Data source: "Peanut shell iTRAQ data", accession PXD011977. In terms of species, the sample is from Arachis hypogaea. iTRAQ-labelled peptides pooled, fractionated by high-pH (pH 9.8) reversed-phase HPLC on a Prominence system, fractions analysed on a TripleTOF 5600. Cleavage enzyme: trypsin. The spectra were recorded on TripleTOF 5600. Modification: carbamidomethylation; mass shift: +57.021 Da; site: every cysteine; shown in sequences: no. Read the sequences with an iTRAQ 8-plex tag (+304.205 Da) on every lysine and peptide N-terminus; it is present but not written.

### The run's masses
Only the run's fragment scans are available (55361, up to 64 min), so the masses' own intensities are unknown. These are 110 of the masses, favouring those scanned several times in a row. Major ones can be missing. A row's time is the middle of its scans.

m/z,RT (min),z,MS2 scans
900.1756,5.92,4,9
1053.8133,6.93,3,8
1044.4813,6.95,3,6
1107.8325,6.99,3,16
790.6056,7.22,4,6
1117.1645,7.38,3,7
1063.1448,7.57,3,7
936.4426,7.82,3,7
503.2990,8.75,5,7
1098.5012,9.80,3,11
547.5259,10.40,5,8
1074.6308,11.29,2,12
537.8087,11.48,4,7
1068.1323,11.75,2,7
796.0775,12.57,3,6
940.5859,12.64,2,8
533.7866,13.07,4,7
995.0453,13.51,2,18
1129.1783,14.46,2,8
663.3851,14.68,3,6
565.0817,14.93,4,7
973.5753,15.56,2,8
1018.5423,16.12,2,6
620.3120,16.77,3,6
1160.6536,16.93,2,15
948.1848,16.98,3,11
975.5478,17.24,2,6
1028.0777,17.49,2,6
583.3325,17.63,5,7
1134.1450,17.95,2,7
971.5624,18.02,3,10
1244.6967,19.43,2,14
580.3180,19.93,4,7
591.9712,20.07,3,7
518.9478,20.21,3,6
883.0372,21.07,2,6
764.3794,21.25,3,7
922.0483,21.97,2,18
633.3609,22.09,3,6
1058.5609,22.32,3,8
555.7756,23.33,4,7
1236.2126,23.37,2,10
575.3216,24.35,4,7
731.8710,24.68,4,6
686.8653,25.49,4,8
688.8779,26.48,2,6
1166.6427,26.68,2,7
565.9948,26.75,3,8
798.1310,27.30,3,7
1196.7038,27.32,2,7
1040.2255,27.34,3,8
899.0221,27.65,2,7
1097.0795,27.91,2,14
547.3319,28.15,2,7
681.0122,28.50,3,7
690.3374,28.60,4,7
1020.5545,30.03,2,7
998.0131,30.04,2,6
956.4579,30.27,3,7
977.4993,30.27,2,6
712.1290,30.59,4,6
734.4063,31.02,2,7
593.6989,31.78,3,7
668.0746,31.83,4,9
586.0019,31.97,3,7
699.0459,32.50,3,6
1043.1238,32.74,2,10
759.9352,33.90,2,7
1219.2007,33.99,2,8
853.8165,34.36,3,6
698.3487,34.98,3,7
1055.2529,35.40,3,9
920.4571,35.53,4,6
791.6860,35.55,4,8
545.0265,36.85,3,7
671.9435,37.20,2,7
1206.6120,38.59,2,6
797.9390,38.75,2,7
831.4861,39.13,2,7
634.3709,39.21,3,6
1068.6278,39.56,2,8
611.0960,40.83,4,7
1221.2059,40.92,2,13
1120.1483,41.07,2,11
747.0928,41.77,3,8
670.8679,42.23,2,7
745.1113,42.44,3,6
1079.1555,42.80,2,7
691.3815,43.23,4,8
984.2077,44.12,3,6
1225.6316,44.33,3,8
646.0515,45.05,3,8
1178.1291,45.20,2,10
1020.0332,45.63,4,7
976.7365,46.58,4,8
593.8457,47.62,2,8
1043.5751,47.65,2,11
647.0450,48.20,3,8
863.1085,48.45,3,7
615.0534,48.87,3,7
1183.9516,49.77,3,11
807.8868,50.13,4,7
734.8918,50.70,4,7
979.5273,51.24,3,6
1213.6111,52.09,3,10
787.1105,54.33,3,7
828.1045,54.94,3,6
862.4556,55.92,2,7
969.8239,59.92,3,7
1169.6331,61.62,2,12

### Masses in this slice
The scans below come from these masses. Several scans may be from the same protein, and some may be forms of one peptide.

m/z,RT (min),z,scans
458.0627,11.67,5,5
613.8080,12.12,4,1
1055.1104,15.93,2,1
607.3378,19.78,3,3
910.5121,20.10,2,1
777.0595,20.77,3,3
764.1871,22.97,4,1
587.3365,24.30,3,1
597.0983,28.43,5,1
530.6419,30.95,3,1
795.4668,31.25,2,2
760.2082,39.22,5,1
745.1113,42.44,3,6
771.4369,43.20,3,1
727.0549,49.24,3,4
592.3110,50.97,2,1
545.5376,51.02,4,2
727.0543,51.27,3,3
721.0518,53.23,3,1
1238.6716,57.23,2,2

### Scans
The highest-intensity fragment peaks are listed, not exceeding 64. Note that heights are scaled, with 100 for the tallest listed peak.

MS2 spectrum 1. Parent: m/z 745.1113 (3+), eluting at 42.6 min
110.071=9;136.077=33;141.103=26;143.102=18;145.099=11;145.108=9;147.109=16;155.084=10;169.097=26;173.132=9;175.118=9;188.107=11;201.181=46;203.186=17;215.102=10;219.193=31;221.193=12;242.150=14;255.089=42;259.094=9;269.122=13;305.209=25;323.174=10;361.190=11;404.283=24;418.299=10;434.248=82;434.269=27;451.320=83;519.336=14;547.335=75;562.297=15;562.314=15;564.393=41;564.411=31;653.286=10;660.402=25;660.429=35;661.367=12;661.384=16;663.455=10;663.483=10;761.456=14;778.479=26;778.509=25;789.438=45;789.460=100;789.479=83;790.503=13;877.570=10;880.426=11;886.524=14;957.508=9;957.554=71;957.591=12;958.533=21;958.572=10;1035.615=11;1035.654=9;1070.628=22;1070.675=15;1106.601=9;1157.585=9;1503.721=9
First choice: EILEPAIQGTVN[+0.9840]VLK
Match confidence: 99%
Protein: NAD-dependent epimerase/dehydratase domain-containing protein (Ahy_A01g004331, A0A445EVS5)
Peak labels: y_1 at 451.320, y_2 at 564.411, y_3 at 663.483, y_4 at 778.509, y_5 at 877.570, y_7 at 1035.654, b_1 at 434.248, b_2 at 547.335, b_3 at 660.429, b_4 at 789.460, b_5 at 886.524, b_6 at 957.554, b_7 at 1070.628, a_2 at 519.336

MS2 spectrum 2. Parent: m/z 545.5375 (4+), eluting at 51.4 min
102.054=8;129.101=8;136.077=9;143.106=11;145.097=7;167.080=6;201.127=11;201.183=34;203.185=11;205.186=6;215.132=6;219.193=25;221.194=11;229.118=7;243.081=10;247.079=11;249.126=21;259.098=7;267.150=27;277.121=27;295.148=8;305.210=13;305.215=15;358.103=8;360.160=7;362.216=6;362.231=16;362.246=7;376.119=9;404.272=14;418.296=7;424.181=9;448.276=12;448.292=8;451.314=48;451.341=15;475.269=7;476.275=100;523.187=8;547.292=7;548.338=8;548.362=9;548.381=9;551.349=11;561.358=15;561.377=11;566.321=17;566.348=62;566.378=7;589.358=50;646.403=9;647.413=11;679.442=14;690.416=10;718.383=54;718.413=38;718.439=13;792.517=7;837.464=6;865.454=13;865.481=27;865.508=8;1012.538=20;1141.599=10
First choice: GNLEFFEMDLLDK
Match confidence: 99%
Protein: NAD-dependent epimerase/dehydratase domain-containing protein (Ahy_A01g004331, A0A445EVS5)
Peak labels: y_1 at 451.314, y_2 at 566.348, y_3 at 679.442, y_4 at 792.517, b_1 at 362.231, b_2 at 476.275, b_3 at 589.358, b_4 at 718.413, b_5 at 865.481, b_6 at 1012.538, b_7 at 1141.599, y_2-18 at 548.338, a_2 at 448.276, a_3 at 561.358, a_4 at 690.416, int DL at 229.118, int EF-28 at 249.126, int FF-28 at 267.150, int EF at 277.121, int FF at 295.148, int MDL at 360.160, int EMD at 376.119, int FEMD at 523.187, immonium E at 102.054, whole tag at 305.215

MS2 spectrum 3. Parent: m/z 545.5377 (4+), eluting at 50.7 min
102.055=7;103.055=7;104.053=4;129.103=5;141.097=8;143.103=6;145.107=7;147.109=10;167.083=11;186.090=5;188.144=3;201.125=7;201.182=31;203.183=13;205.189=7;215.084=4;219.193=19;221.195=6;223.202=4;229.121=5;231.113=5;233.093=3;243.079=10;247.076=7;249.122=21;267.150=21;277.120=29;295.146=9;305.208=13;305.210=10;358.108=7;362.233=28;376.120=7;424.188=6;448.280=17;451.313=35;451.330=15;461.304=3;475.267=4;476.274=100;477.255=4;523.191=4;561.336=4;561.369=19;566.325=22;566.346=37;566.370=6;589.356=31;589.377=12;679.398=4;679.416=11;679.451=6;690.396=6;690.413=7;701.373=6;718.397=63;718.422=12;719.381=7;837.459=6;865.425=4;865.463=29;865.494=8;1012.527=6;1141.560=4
The same precursor as scan 2. Recurring here: that scan's b_1, b_2, b_3, b_4, b_5, b_6, y_1 and y_2.
First choice: GNLEFFEMDLLDK
Match confidence: 99%
Protein: NAD-dependent epimerase/dehydratase domain-containing protein (Ahy_A01g004331, A0A445EVS5)
Peak labels: y_1 at 451.313, y_2 at 566.346, y_3 at 679.416, b_1 at 362.233, b_2 at 476.274, b_3 at 589.356, b_4 at 718.397, b_5 at 865.463, b_6 at 1012.527, b_7 at 1141.560, b_4-17 at 701.373, a_2 at 448.280, a_3 at 561.369, immonium E at 102.055, immonium M at 104.053, whole tag at 305.210

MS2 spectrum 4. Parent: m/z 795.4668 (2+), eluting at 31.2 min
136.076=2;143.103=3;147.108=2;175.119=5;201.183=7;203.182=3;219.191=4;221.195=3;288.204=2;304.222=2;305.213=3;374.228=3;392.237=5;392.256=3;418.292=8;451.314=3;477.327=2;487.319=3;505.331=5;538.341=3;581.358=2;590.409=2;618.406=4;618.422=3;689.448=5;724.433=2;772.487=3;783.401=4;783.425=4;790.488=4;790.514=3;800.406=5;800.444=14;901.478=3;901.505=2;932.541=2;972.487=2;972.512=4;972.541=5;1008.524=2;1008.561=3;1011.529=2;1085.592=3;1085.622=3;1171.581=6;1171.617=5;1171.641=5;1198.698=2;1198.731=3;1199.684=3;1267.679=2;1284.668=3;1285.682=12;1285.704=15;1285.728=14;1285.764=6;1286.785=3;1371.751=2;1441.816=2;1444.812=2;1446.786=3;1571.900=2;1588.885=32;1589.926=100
First choice: SLLATPPGFNLR
Match confidence: 99%
Protein: PUM-HD domain-containing protein (Ahy_A08g039146, A0A445BVE3)
Peak labels: y_1 at 175.119, y_2 at 288.204, y_7 at 800.444, y_8 at 901.478, y_9 at 972.512, y_10 at 1085.622, y_11 at 1198.698, b_2 at 505.331, b_3 at 618.406, b_4 at 689.448, b_5 at 790.488, y_7-17 at 783.425, b_2-18 at 487.319, b_5-18 at 772.487, b_10-17 at 1285.704, a_2 at 477.327, a_3 at 590.409, p at 1589.926, whole tag at 305.213

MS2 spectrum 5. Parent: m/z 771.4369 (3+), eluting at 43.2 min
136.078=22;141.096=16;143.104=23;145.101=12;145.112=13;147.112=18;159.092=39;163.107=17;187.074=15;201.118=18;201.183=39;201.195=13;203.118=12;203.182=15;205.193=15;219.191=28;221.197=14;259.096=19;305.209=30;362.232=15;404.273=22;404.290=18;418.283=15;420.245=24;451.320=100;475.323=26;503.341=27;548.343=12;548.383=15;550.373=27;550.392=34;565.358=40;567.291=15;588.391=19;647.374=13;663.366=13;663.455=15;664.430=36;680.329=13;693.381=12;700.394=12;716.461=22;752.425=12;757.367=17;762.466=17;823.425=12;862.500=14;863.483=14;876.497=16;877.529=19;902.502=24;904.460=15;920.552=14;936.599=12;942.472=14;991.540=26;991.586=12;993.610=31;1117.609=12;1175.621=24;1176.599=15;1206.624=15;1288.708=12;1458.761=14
First choice: VVCVTGASGAIGSWLVK
Match confidence: 99%
Protein: NAD-dependent epimerase/dehydratase domain-containing protein (Ahy_A01g004331, A0A445EVS5)
Peak labels: y_1 at 451.320, y_2 at 550.392, y_3 at 663.455, y_6 at 993.610, b_1 at 404.273, b_2 at 503.341, b_3 at 663.366, b_5 at 863.483, b_7 at 991.540, b_10 at 1206.624, b_6-18 at 902.502, b_9-18 at 1117.609, immonium W at 159.092, whole tag at 305.209

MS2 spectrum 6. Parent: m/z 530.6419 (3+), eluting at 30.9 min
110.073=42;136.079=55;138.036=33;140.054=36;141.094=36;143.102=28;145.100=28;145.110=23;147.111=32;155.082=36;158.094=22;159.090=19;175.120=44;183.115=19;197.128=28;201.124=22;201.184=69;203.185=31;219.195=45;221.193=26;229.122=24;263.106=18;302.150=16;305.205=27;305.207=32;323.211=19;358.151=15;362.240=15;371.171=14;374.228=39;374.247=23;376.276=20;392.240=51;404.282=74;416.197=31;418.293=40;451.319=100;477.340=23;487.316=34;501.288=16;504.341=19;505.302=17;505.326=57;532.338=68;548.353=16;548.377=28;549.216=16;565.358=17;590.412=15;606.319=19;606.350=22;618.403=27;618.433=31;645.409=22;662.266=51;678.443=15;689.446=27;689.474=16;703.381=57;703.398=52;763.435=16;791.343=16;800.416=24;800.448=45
Same neutral mass as scan 4, in a different charge state and at about the same time. Recurring here: scan 4's b_2, b_3, b_4, y_1 and y_7.
First choice: SLLATPPGFNLR
Match confidence: 99%
Protein: PUM-HD domain-containing protein (Ahy_A08g039146, A0A445BVE3)
Peak labels: y_1 at 175.120, y_6 at 703.381, y_7 at 800.448, b_1 at 392.240, b_2 at 505.326, b_3 at 618.403, b_4 at 689.446, y_1-17 at 158.094, b_2-18 at 487.316, a_2 at 477.340, a_3 at 590.412, int PGF at 302.150

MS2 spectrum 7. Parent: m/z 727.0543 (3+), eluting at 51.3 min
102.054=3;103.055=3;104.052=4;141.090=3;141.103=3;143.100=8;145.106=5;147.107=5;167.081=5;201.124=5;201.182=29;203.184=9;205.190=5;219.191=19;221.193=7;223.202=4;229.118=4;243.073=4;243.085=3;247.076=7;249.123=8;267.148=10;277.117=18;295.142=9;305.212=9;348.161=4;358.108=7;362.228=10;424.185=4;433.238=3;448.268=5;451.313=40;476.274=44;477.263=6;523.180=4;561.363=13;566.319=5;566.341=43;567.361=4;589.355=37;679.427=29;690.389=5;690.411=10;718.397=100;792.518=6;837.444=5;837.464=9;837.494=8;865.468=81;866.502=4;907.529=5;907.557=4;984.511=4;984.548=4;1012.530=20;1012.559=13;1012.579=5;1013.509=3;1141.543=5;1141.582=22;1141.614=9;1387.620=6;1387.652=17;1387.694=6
Same neutral mass as scan 3, at another charge. The peaks in common include that scan's b_3, b_4, b_5, b_6, b_7, y_1, y_2 and y_3.
First choice: GNLEFFEMDLLDK
Match confidence: 99%
Protein: NAD-dependent epimerase/dehydratase domain-containing protein (Ahy_A01g004331, A0A445EVS5)
Peak labels: y_1 at 451.313, y_2 at 566.341, y_3 at 679.427, y_4 at 792.518, y_5 at 907.529, b_1 at 362.228, b_2 at 476.274, b_3 at 589.355, b_4 at 718.397, b_5 at 865.468, b_6 at 1012.530, b_7 at 1141.582, b_9 at 1387.652, a_3 at 561.363, int DL-28 at 201.124, int DL at 229.118, int EF-28 at 249.123, int FF-28 at 267.148, int EF at 277.117, int FF at 295.142, int EFF at 424.185, int FEMD at 523.180, immonium E at 102.054, immonium M at 104.052, whole tag at 305.212

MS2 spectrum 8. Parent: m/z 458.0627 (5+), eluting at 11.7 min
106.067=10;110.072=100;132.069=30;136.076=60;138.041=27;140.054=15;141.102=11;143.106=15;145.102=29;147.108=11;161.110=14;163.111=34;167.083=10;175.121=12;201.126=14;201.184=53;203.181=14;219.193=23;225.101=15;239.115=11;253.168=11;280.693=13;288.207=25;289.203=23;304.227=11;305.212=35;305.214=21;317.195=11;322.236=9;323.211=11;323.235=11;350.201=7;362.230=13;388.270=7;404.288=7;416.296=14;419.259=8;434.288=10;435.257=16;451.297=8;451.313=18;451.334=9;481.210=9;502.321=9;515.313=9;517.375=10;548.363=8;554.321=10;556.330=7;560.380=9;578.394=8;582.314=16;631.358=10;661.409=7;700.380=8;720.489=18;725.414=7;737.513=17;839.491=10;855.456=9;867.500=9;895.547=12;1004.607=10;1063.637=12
First choice: VGVTEPFLMRMAHGAPIR
Match confidence: 65%
Protein: Helicase and polymerase-containing protein TEBICHI (Ahy_B06g085400, A0A444YUG5), if the peptide is right
Peak labels: y_1 at 175.121, y_2 at 288.207, y_12^2 at 700.380, b_1 at 404.288, b_3 at 560.380, y_15-17^2 at 855.456, immonium H at 110.072, whole tag at 305.214

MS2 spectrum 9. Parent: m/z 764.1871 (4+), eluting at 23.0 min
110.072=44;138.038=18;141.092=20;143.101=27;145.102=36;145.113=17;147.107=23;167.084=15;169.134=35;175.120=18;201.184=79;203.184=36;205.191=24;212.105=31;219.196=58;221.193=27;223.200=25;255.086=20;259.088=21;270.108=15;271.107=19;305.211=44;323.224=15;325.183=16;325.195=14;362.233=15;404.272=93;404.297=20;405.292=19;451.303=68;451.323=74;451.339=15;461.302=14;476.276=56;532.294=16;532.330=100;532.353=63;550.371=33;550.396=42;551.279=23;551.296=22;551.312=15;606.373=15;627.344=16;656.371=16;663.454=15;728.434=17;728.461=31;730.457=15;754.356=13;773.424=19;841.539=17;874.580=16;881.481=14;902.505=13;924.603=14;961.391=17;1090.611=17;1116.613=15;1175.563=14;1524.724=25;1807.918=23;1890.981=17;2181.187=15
First choice: VQPVITFGKEDENNPNLVK
Match confidence: 90%
Protein: XS domain-containing protein (Ahy_A09g042363, A0A445BFL8)
Peak labels: y_1 at 451.323, y_2 at 550.396, y_5 at 874.580, b_2 at 532.330, b_4 at 728.461, b_5 at 841.539, b_14^2 at 1090.611, b_6-18 at 924.603

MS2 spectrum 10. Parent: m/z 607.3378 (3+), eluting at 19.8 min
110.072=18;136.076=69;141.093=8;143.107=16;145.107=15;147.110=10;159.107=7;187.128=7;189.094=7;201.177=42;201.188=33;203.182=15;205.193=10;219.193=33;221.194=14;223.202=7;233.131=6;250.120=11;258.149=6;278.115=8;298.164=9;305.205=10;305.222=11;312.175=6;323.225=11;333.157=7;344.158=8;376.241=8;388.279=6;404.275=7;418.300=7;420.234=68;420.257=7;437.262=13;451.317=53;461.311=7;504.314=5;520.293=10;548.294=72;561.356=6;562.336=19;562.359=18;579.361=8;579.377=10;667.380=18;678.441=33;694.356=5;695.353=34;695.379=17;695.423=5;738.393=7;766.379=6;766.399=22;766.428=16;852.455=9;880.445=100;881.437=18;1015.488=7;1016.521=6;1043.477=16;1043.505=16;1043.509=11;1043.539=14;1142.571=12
First choice: DQFANYVVQK
Match confidence: 99%
Protein: PUM-HD domain-containing protein (Ahy_A08g039146, A0A445BVE3)
Peak labels: y_1 at 451.317, y_2 at 579.377, y_3 at 678.441, b_1 at 420.234, b_2 at 548.294, b_4 at 766.399, b_5 at 880.445, b_6 at 1043.509, b_7 at 1142.571, a_2 at 520.293, a_3 at 667.380, int FAN at 333.157, immonium Y at 136.076

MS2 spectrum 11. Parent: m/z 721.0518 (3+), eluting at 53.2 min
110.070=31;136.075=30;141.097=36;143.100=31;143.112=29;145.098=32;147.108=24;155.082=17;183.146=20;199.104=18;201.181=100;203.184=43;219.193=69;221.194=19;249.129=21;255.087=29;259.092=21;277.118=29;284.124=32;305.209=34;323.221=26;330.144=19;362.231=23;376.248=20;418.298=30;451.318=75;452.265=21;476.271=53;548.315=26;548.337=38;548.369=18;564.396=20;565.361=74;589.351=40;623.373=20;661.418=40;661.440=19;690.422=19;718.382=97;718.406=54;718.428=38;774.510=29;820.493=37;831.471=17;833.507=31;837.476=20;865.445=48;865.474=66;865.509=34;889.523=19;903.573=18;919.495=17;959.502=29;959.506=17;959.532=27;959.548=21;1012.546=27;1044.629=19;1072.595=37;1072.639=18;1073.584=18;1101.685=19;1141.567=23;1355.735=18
Relative to scan 2, this peptide measures about 17.99 Da lighter. Recurring here: scan 2's b_1, b_2, b_3, b_4, b_5, b_6 and y_1.
First choice: GNLEFFEMDLLD[-18.0106]K
Match confidence: 90%
Protein: NAD-dependent epimerase/dehydratase domain-containing protein (Ahy_A01g004331, A0A445EVS5)
Peak labels: y_1 at 451.318, y_2 at 548.337, y_3 at 661.418, y_4 at 774.510, y_5 at 889.523, b_1 at 362.231, b_2 at 476.271, b_3 at 589.351, b_4 at 718.406, b_5 at 865.474, b_6 at 1012.546, b_7 at 1141.567, a_5 at 837.476

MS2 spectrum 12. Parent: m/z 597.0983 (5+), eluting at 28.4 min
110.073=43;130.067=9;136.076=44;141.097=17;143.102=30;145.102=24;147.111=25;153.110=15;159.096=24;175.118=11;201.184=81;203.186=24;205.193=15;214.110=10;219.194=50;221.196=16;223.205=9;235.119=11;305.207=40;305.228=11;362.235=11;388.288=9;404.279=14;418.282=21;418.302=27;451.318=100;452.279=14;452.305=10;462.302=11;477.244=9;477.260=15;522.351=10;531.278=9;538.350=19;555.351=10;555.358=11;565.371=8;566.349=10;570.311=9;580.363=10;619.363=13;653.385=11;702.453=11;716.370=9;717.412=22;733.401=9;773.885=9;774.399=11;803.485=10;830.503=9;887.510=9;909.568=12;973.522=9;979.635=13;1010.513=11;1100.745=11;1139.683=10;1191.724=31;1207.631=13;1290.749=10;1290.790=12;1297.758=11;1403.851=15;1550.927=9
First choice: GDKETYEDFFMGM[+15.9949]AHFK
Match confidence: 50%
Runners-up: GDKETYEDFFM[+15.9949]GMAHFK, probability 40%
Protein: NAD-dependent epimerase/dehydratase domain-containing protein (Ahy_A01g004331, A0A445EVS5)
Peak labels for the leading candidate: y_1 at 451.318, b_1 at 362.235, b_2 at 477.260, b_3 at 909.568, b_7^2 at 716.370, b_8^2 at 773.885, immonium H at 110.073, immonium Y at 136.076

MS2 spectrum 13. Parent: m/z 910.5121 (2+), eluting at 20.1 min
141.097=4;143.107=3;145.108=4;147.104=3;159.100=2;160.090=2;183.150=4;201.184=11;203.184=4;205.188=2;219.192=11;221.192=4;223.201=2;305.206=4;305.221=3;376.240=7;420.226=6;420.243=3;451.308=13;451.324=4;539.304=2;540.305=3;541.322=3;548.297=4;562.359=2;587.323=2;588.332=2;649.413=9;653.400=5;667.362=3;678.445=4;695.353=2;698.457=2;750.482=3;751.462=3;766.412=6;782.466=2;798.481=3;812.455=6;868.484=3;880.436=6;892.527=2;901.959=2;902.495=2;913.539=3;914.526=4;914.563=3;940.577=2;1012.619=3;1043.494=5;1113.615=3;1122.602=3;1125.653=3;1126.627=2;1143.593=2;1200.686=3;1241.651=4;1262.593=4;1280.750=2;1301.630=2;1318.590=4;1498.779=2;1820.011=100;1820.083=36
Same neutral mass as scan 10, in a different charge state and at about the same time. Recurring here: scan 10's b_1, b_2, b_4, b_5, b_6, y_1 and y_3.
First choice: DQFANYVVQK
Match confidence: 90%
Protein: PUM-HD domain-containing protein (Ahy_A08g039146, A0A445BVE3)
Peak labels: y_1 at 451.324, y_3 at 678.445, y_5 at 940.577, y_7 at 1125.653, b_1 at 420.243, b_2 at 548.297, b_3 at 695.353, b_4 at 766.412, b_5 at 880.436, b_6 at 1043.494, b_8 at 1241.651, y_2-17 at 562.359, a_3 at 667.362, p at 1820.011

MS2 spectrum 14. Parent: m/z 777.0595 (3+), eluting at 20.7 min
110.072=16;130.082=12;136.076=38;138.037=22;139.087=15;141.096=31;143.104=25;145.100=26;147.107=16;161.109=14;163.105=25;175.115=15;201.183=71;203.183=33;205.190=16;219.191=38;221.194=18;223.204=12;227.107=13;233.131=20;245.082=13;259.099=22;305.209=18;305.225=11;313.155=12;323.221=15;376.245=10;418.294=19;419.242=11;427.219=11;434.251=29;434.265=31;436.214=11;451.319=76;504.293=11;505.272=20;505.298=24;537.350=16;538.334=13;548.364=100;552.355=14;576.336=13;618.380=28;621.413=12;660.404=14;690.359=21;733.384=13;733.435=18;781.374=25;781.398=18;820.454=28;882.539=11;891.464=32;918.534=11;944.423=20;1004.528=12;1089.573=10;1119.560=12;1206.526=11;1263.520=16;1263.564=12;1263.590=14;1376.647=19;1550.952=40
First choice: TGGTCYFDGLATQTTK
Match confidence: 90%
Protein: glucan endo-1,3-beta-D-glucosidase (Ahy_B04g073136, A0A444ZPN3)
Peak labels: y_1 at 451.319, y_2 at 552.355, b_5 at 781.374, b_8 at 1206.526, b_9 at 1263.564, b_10 at 1376.647, immonium Y at 136.076, whole tag at 305.209

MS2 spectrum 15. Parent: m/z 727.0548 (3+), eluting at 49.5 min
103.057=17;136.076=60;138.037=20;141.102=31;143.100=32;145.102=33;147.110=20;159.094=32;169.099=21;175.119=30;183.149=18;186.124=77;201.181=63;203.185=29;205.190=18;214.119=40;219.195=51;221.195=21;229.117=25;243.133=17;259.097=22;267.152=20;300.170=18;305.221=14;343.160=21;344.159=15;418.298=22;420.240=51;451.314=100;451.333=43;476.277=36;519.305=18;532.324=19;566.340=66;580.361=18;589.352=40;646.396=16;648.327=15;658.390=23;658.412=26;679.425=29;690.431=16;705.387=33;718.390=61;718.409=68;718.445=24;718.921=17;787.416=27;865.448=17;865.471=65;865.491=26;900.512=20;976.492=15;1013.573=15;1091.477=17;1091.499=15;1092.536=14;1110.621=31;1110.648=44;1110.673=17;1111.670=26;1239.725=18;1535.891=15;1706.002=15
The same precursor as scan 7, but 2 min earlier. Recurring here: that scan's b_2, b_3, b_4, b_5, y_1, y_2 and y_3.
First choice: GNLEFFEMDLLDK
Match confidence: 99%
Protein: NAD-dependent epimerase/dehydratase domain-containing protein (Ahy_A01g004331, A0A445EVS5)
Peak labels: y_1 at 451.314, y_2 at 566.340, y_3 at 679.425, b_2 at 476.277, b_3 at 589.352, b_4 at 718.409, b_5 at 865.471

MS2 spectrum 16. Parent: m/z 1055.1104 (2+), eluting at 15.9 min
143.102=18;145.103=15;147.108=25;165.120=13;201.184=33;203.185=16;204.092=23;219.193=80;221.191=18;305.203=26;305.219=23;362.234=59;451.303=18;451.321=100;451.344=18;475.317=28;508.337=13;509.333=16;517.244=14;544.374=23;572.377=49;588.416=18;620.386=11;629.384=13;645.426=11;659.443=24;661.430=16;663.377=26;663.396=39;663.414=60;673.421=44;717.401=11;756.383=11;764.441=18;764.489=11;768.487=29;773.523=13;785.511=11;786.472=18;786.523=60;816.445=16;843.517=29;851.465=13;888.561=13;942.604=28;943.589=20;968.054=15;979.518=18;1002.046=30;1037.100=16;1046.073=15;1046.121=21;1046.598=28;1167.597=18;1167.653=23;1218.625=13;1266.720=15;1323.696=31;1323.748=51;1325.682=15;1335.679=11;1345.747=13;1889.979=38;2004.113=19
First choice: GPITIGVTSGASTPDK
Match confidence: 99%
Protein: 4-hydroxy-3-methylbut-2-enyl diphosphate reductase (Ahy_B03g068148, A0A445A8U5)
Peak labels: y_1 at 451.321, y_3 at 663.396, y_4 at 764.441, y_5 at 851.465, y_7 at 979.518, y_9 at 1167.597, y_11 at 1323.696, b_1 at 362.234, b_3 at 572.377, b_4 at 673.421, b_6 at 843.517, b_7 at 942.604, b_12 at 1345.747, b_5-18 at 768.487, a_3 at 544.374, p-18^2 at 1046.073, p-17^2 at 1046.598

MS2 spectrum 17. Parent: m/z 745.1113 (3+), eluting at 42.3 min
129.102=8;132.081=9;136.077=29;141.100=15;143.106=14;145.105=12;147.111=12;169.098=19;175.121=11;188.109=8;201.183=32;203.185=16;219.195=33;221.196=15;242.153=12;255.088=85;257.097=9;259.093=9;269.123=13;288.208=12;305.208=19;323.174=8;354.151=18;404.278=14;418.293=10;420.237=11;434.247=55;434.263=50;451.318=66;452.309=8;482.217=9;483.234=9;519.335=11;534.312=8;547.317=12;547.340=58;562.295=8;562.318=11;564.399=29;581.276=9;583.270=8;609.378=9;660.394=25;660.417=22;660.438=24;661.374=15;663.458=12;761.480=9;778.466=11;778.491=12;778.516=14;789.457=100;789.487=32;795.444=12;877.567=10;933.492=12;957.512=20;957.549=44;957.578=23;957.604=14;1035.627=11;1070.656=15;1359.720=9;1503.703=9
The same precursor as scan 1 and at about the same time. Shared peaks include that scan's b_2, b_3, b_4, b_6, y_1, y_2, y_4 and y_5.
First choice: EILEPAIQGTVN[+0.9840]VLK
Match confidence: 98%
Protein: NAD-dependent epimerase/dehydratase domain-containing protein (Ahy_A01g004331, A0A445EVS5)
Peak labels: y_1 at 451.318, y_2 at 564.399, y_3 at 663.458, y_4 at 778.491, y_5 at 877.567, y_7 at 1035.627, b_1 at 434.263, b_2 at 547.340, b_3 at 660.417, b_4 at 789.457, b_6 at 957.549, b_7 at 1070.656, y_4-17 at 761.480, y_12-18^2 at 778.466, a_2 at 519.335

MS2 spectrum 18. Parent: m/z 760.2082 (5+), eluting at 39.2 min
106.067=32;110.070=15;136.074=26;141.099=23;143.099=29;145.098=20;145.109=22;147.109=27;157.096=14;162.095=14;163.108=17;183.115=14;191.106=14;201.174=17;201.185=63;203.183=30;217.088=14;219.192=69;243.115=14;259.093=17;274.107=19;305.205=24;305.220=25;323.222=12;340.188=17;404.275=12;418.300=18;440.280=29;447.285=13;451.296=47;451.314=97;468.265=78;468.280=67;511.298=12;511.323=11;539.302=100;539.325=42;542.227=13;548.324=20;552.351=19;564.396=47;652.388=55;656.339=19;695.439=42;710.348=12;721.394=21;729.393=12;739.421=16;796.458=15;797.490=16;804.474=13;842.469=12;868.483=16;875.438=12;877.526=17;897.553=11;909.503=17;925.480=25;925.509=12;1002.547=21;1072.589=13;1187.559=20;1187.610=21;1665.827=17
First choice: YAISEGFDPDKDLEQVGIANQTTMLK via the M+1 peak
Match confidence: 60%
Runners-up: YAISEGFDPDKDLEQVGIAN[+0.9840]QTTMLK, probability 20%; YAISEGFDPDKDLEQ[+0.9840]VGIANQTTMLK, probability 5%
Protein: 4-hydroxy-3-methylbut-2-enyl diphosphate reductase (Ahy_B03g068148, A0A445A8U5)
Peak labels for the leading candidate: y_1 at 451.314, y_2 at 564.396, y_3 at 695.439, y_5 at 897.553, y_12^2 at 804.474, y_14^2 at 925.509, b_1 at 468.280, b_2 at 539.302, b_3 at 652.388, b_4 at 739.421, b_5 at 868.483, b_6 at 925.480, b_8 at 1187.610, a_1 at 440.280, a_2 at 511.323, immonium Y at 136.074

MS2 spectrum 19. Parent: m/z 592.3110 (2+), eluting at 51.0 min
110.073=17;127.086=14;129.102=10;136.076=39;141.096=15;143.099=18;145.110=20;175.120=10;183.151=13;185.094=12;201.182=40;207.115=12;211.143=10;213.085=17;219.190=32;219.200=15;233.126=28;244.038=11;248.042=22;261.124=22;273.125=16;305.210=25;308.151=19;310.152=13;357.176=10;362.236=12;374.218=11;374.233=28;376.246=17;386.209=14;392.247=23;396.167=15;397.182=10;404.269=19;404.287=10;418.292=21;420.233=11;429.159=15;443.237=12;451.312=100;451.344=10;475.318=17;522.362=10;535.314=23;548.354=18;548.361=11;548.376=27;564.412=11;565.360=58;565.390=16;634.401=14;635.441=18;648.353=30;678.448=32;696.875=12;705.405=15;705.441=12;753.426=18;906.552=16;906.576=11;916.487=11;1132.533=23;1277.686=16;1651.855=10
First choice: not identified

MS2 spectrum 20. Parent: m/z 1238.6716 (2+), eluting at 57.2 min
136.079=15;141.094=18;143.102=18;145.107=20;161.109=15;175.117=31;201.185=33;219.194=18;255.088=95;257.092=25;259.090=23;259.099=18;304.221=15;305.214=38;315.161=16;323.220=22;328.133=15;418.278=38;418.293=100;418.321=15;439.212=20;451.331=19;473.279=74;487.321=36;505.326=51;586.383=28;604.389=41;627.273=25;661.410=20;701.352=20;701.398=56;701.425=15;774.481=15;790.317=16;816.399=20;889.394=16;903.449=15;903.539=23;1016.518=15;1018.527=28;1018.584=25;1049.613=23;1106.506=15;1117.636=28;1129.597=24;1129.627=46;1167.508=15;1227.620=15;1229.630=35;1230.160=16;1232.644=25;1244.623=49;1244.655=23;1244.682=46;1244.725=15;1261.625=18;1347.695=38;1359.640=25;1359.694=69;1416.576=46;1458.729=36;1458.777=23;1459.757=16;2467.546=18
First choice: ISVGIEDVNDLISDLDNALR via the M+1 peak
Match confidence: 90%
Protein: Cystathionine beta-lyase, chloroplastic (Ahy_A06g026877, A0A445CM19)
Peak labels: y_1 at 175.117, y_4 at 473.279, y_6 at 701.398, y_8 at 903.449, y_9 at 1016.518, y_10 at 1129.627, y_11 at 1244.655, b_1 at 418.293, b_2 at 505.326, b_3 at 604.389, b_4 at 661.410, b_6 at 903.539, b_7 at 1018.584, b_8 at 1117.636, b_11 at 1459.757, y_11-17 at 1227.620, b_2-18 at 487.321, b_3-18 at 586.383, p-17^2 at 1229.630

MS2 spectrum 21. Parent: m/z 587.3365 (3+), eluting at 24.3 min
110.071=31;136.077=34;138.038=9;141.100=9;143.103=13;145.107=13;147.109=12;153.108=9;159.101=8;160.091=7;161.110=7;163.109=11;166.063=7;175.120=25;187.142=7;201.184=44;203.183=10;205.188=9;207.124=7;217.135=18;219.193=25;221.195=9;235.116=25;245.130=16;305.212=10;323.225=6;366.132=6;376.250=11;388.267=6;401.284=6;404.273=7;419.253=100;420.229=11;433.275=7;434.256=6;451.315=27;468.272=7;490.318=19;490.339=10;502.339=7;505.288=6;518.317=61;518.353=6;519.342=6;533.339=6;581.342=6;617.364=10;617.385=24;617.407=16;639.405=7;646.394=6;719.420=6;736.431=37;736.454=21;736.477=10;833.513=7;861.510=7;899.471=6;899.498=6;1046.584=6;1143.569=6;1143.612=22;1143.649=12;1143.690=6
First choice: NVVPFYPHTLIR
Match confidence: 99%
Protein: glucan endo-1,3-beta-D-glucosidase (Ahy_B04g073136, A0A444ZPN3)
Peak labels: y_1 at 175.120, y_3 at 401.284, y_4 at 502.339, y_5 at 639.405, y_6 at 736.454, y_7 at 899.498, y_8 at 1046.584, y_9 at 1143.649, b_1 at 419.253, b_2 at 518.317, b_3 at 617.385, b_5 at 861.510, y_6-17 at 719.420, a_5 at 833.513, p-18^3 at 581.342, immonium H at 110.071, immonium Y at 136.077, whole tag at 305.212

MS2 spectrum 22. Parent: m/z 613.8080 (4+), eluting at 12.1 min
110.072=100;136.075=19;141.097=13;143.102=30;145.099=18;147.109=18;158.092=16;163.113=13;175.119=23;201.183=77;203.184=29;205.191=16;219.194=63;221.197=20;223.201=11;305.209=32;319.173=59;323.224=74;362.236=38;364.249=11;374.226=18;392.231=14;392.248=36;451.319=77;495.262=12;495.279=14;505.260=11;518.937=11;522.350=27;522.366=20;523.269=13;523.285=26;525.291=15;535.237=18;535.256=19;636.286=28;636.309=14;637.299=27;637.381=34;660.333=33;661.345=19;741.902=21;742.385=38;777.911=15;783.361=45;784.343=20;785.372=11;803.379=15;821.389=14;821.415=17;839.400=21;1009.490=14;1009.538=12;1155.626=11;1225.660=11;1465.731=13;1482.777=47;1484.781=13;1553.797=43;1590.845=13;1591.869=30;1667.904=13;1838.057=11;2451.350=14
First choice: SSGESSVAVDNSEDFDAK
Match confidence: 85%
Protein: 4-hydroxy-3-methylbut-2-enyl diphosphate reductase (Ahy_B03g068148, A0A445A8U5)
Peak labels: y_1 at 451.319, y_2 at 522.350, y_3 at 637.381, b_1 at 392.248, b_6 at 839.400, b_6-18 at 821.389, a_1 at 364.249

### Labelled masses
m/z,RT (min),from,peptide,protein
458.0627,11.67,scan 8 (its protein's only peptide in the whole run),VGVTEPFLMRMAHGAPIR (uncertain),"Helicase and polymerase-containing protein TEBICHI (A0A444YUG5), if the peptide is right (rests on one peptide)"
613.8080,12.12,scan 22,SSGESSVAVDNSEDFDAK,4-hydroxy-3-methylbut-2-enyl diphosphate reductase (A0A445A8U5)
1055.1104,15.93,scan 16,GPITIGVTSGASTPDK,4-hydroxy-3-methylbut-2-enyl diphosphate reductase (A0A445A8U5)
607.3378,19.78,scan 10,DQFANYVVQK,PUM-HD domain-containing protein (A0A445BVE3)
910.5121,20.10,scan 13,DQFANYVVQK,PUM-HD domain-containing protein (A0A445BVE3)
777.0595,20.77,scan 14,TGGTCYFDGLATQTTK,"glucan endo-1,3-beta-D-glucosidase (A0A444ZPN3)"
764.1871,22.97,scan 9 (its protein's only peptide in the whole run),VQPVITFGKEDENNPNLVK,XS domain-containing protein (A0A445BFL8) (rests on one peptide)
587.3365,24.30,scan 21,NVVPFYPHTLIR,"glucan endo-1,3-beta-D-glucosidase (A0A444ZPN3)"
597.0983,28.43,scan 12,GDKETYEDFFMGM[+15.9949]AHFK (site uncertain),NAD-dependent epimerase/dehydratase domain-containing protein (A0A445EVS5)
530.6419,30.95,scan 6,SLLATPPGFNLR,PUM-HD domain-containing protein (A0A445BVE3)
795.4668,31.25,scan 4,SLLATPPGFNLR,PUM-HD domain-containing protein (A0A445BVE3)
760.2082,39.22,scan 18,YAISEGFDPDKDLEQVGIANQTTMLK via the M+1 peak (uncertain),4-hydroxy-3-methylbut-2-enyl diphosphate reductase (A0A445A8U5)
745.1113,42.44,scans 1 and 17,EILEPAIQGTVN[+0.9840]VLK,NAD-dependent epimerase/dehydratase domain-containing protein (A0A445EVS5)
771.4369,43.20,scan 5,VVCVTGASGAIGSWLVK,NAD-dependent epimerase/dehydratase domain-containing protein (A0A445EVS5)
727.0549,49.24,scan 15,GNLEFFEMDLLDK,NAD-dependent epimerase/dehydratase domain-containing protein (A0A445EVS5)
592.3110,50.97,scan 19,unassigned,-
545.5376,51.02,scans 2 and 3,GNLEFFEMDLLDK,NAD-dependent epimerase/dehydratase domain-containing protein (A0A445EVS5)
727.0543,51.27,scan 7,GNLEFFEMDLLDK,NAD-dependent epimerase/dehydratase domain-containing protein (A0A445EVS5)
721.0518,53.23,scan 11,GNLEFFEMDLLD[-18.0106]K,NAD-dependent epimerase/dehydratase domain-containing protein (A0A445EVS5)
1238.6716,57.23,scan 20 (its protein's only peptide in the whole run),ISVGIEDVNDLISDLDNALR via the M+1 peak,"Cystathionine beta-lyase, chloroplastic (A0A445CM19) (rests on one peptide)"

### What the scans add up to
- Scans 1, 2, 3, 5, 7, 11, 12, 15 and 17: 4 peptides of NAD-dependent epimerase/dehydratase domain-containing protein (Ahy_A01g004331, A0A445EVS5). These scans cover residues 4-20, 53-65, 96-110 and 211-227 of its 319 residues.
- Scans 4, 6, 10 and 13: 2 peptides of PUM-HD domain-containing protein (Ahy_A08g039146, A0A445BVE3). These scans cover residues 165-176 and 1012-1021 of its 1078 residues.
- Scans 14 and 21: 2 peptides of glucan endo-1,3-beta-D-glucosidase (Ahy_B04g073136, A0A444ZPN3). These scans cover residues 102-113 and 435-450 of its 535 residues.
- Scans 16, 18 and 22: 3 peptides of 4-hydroxy-3-methylbut-2-enyl diphosphate reductase (Ahy_B03g068148, A0A445A8U5). These scans cover residues 40-57, 288-313 and 427-442 of its 861 residues.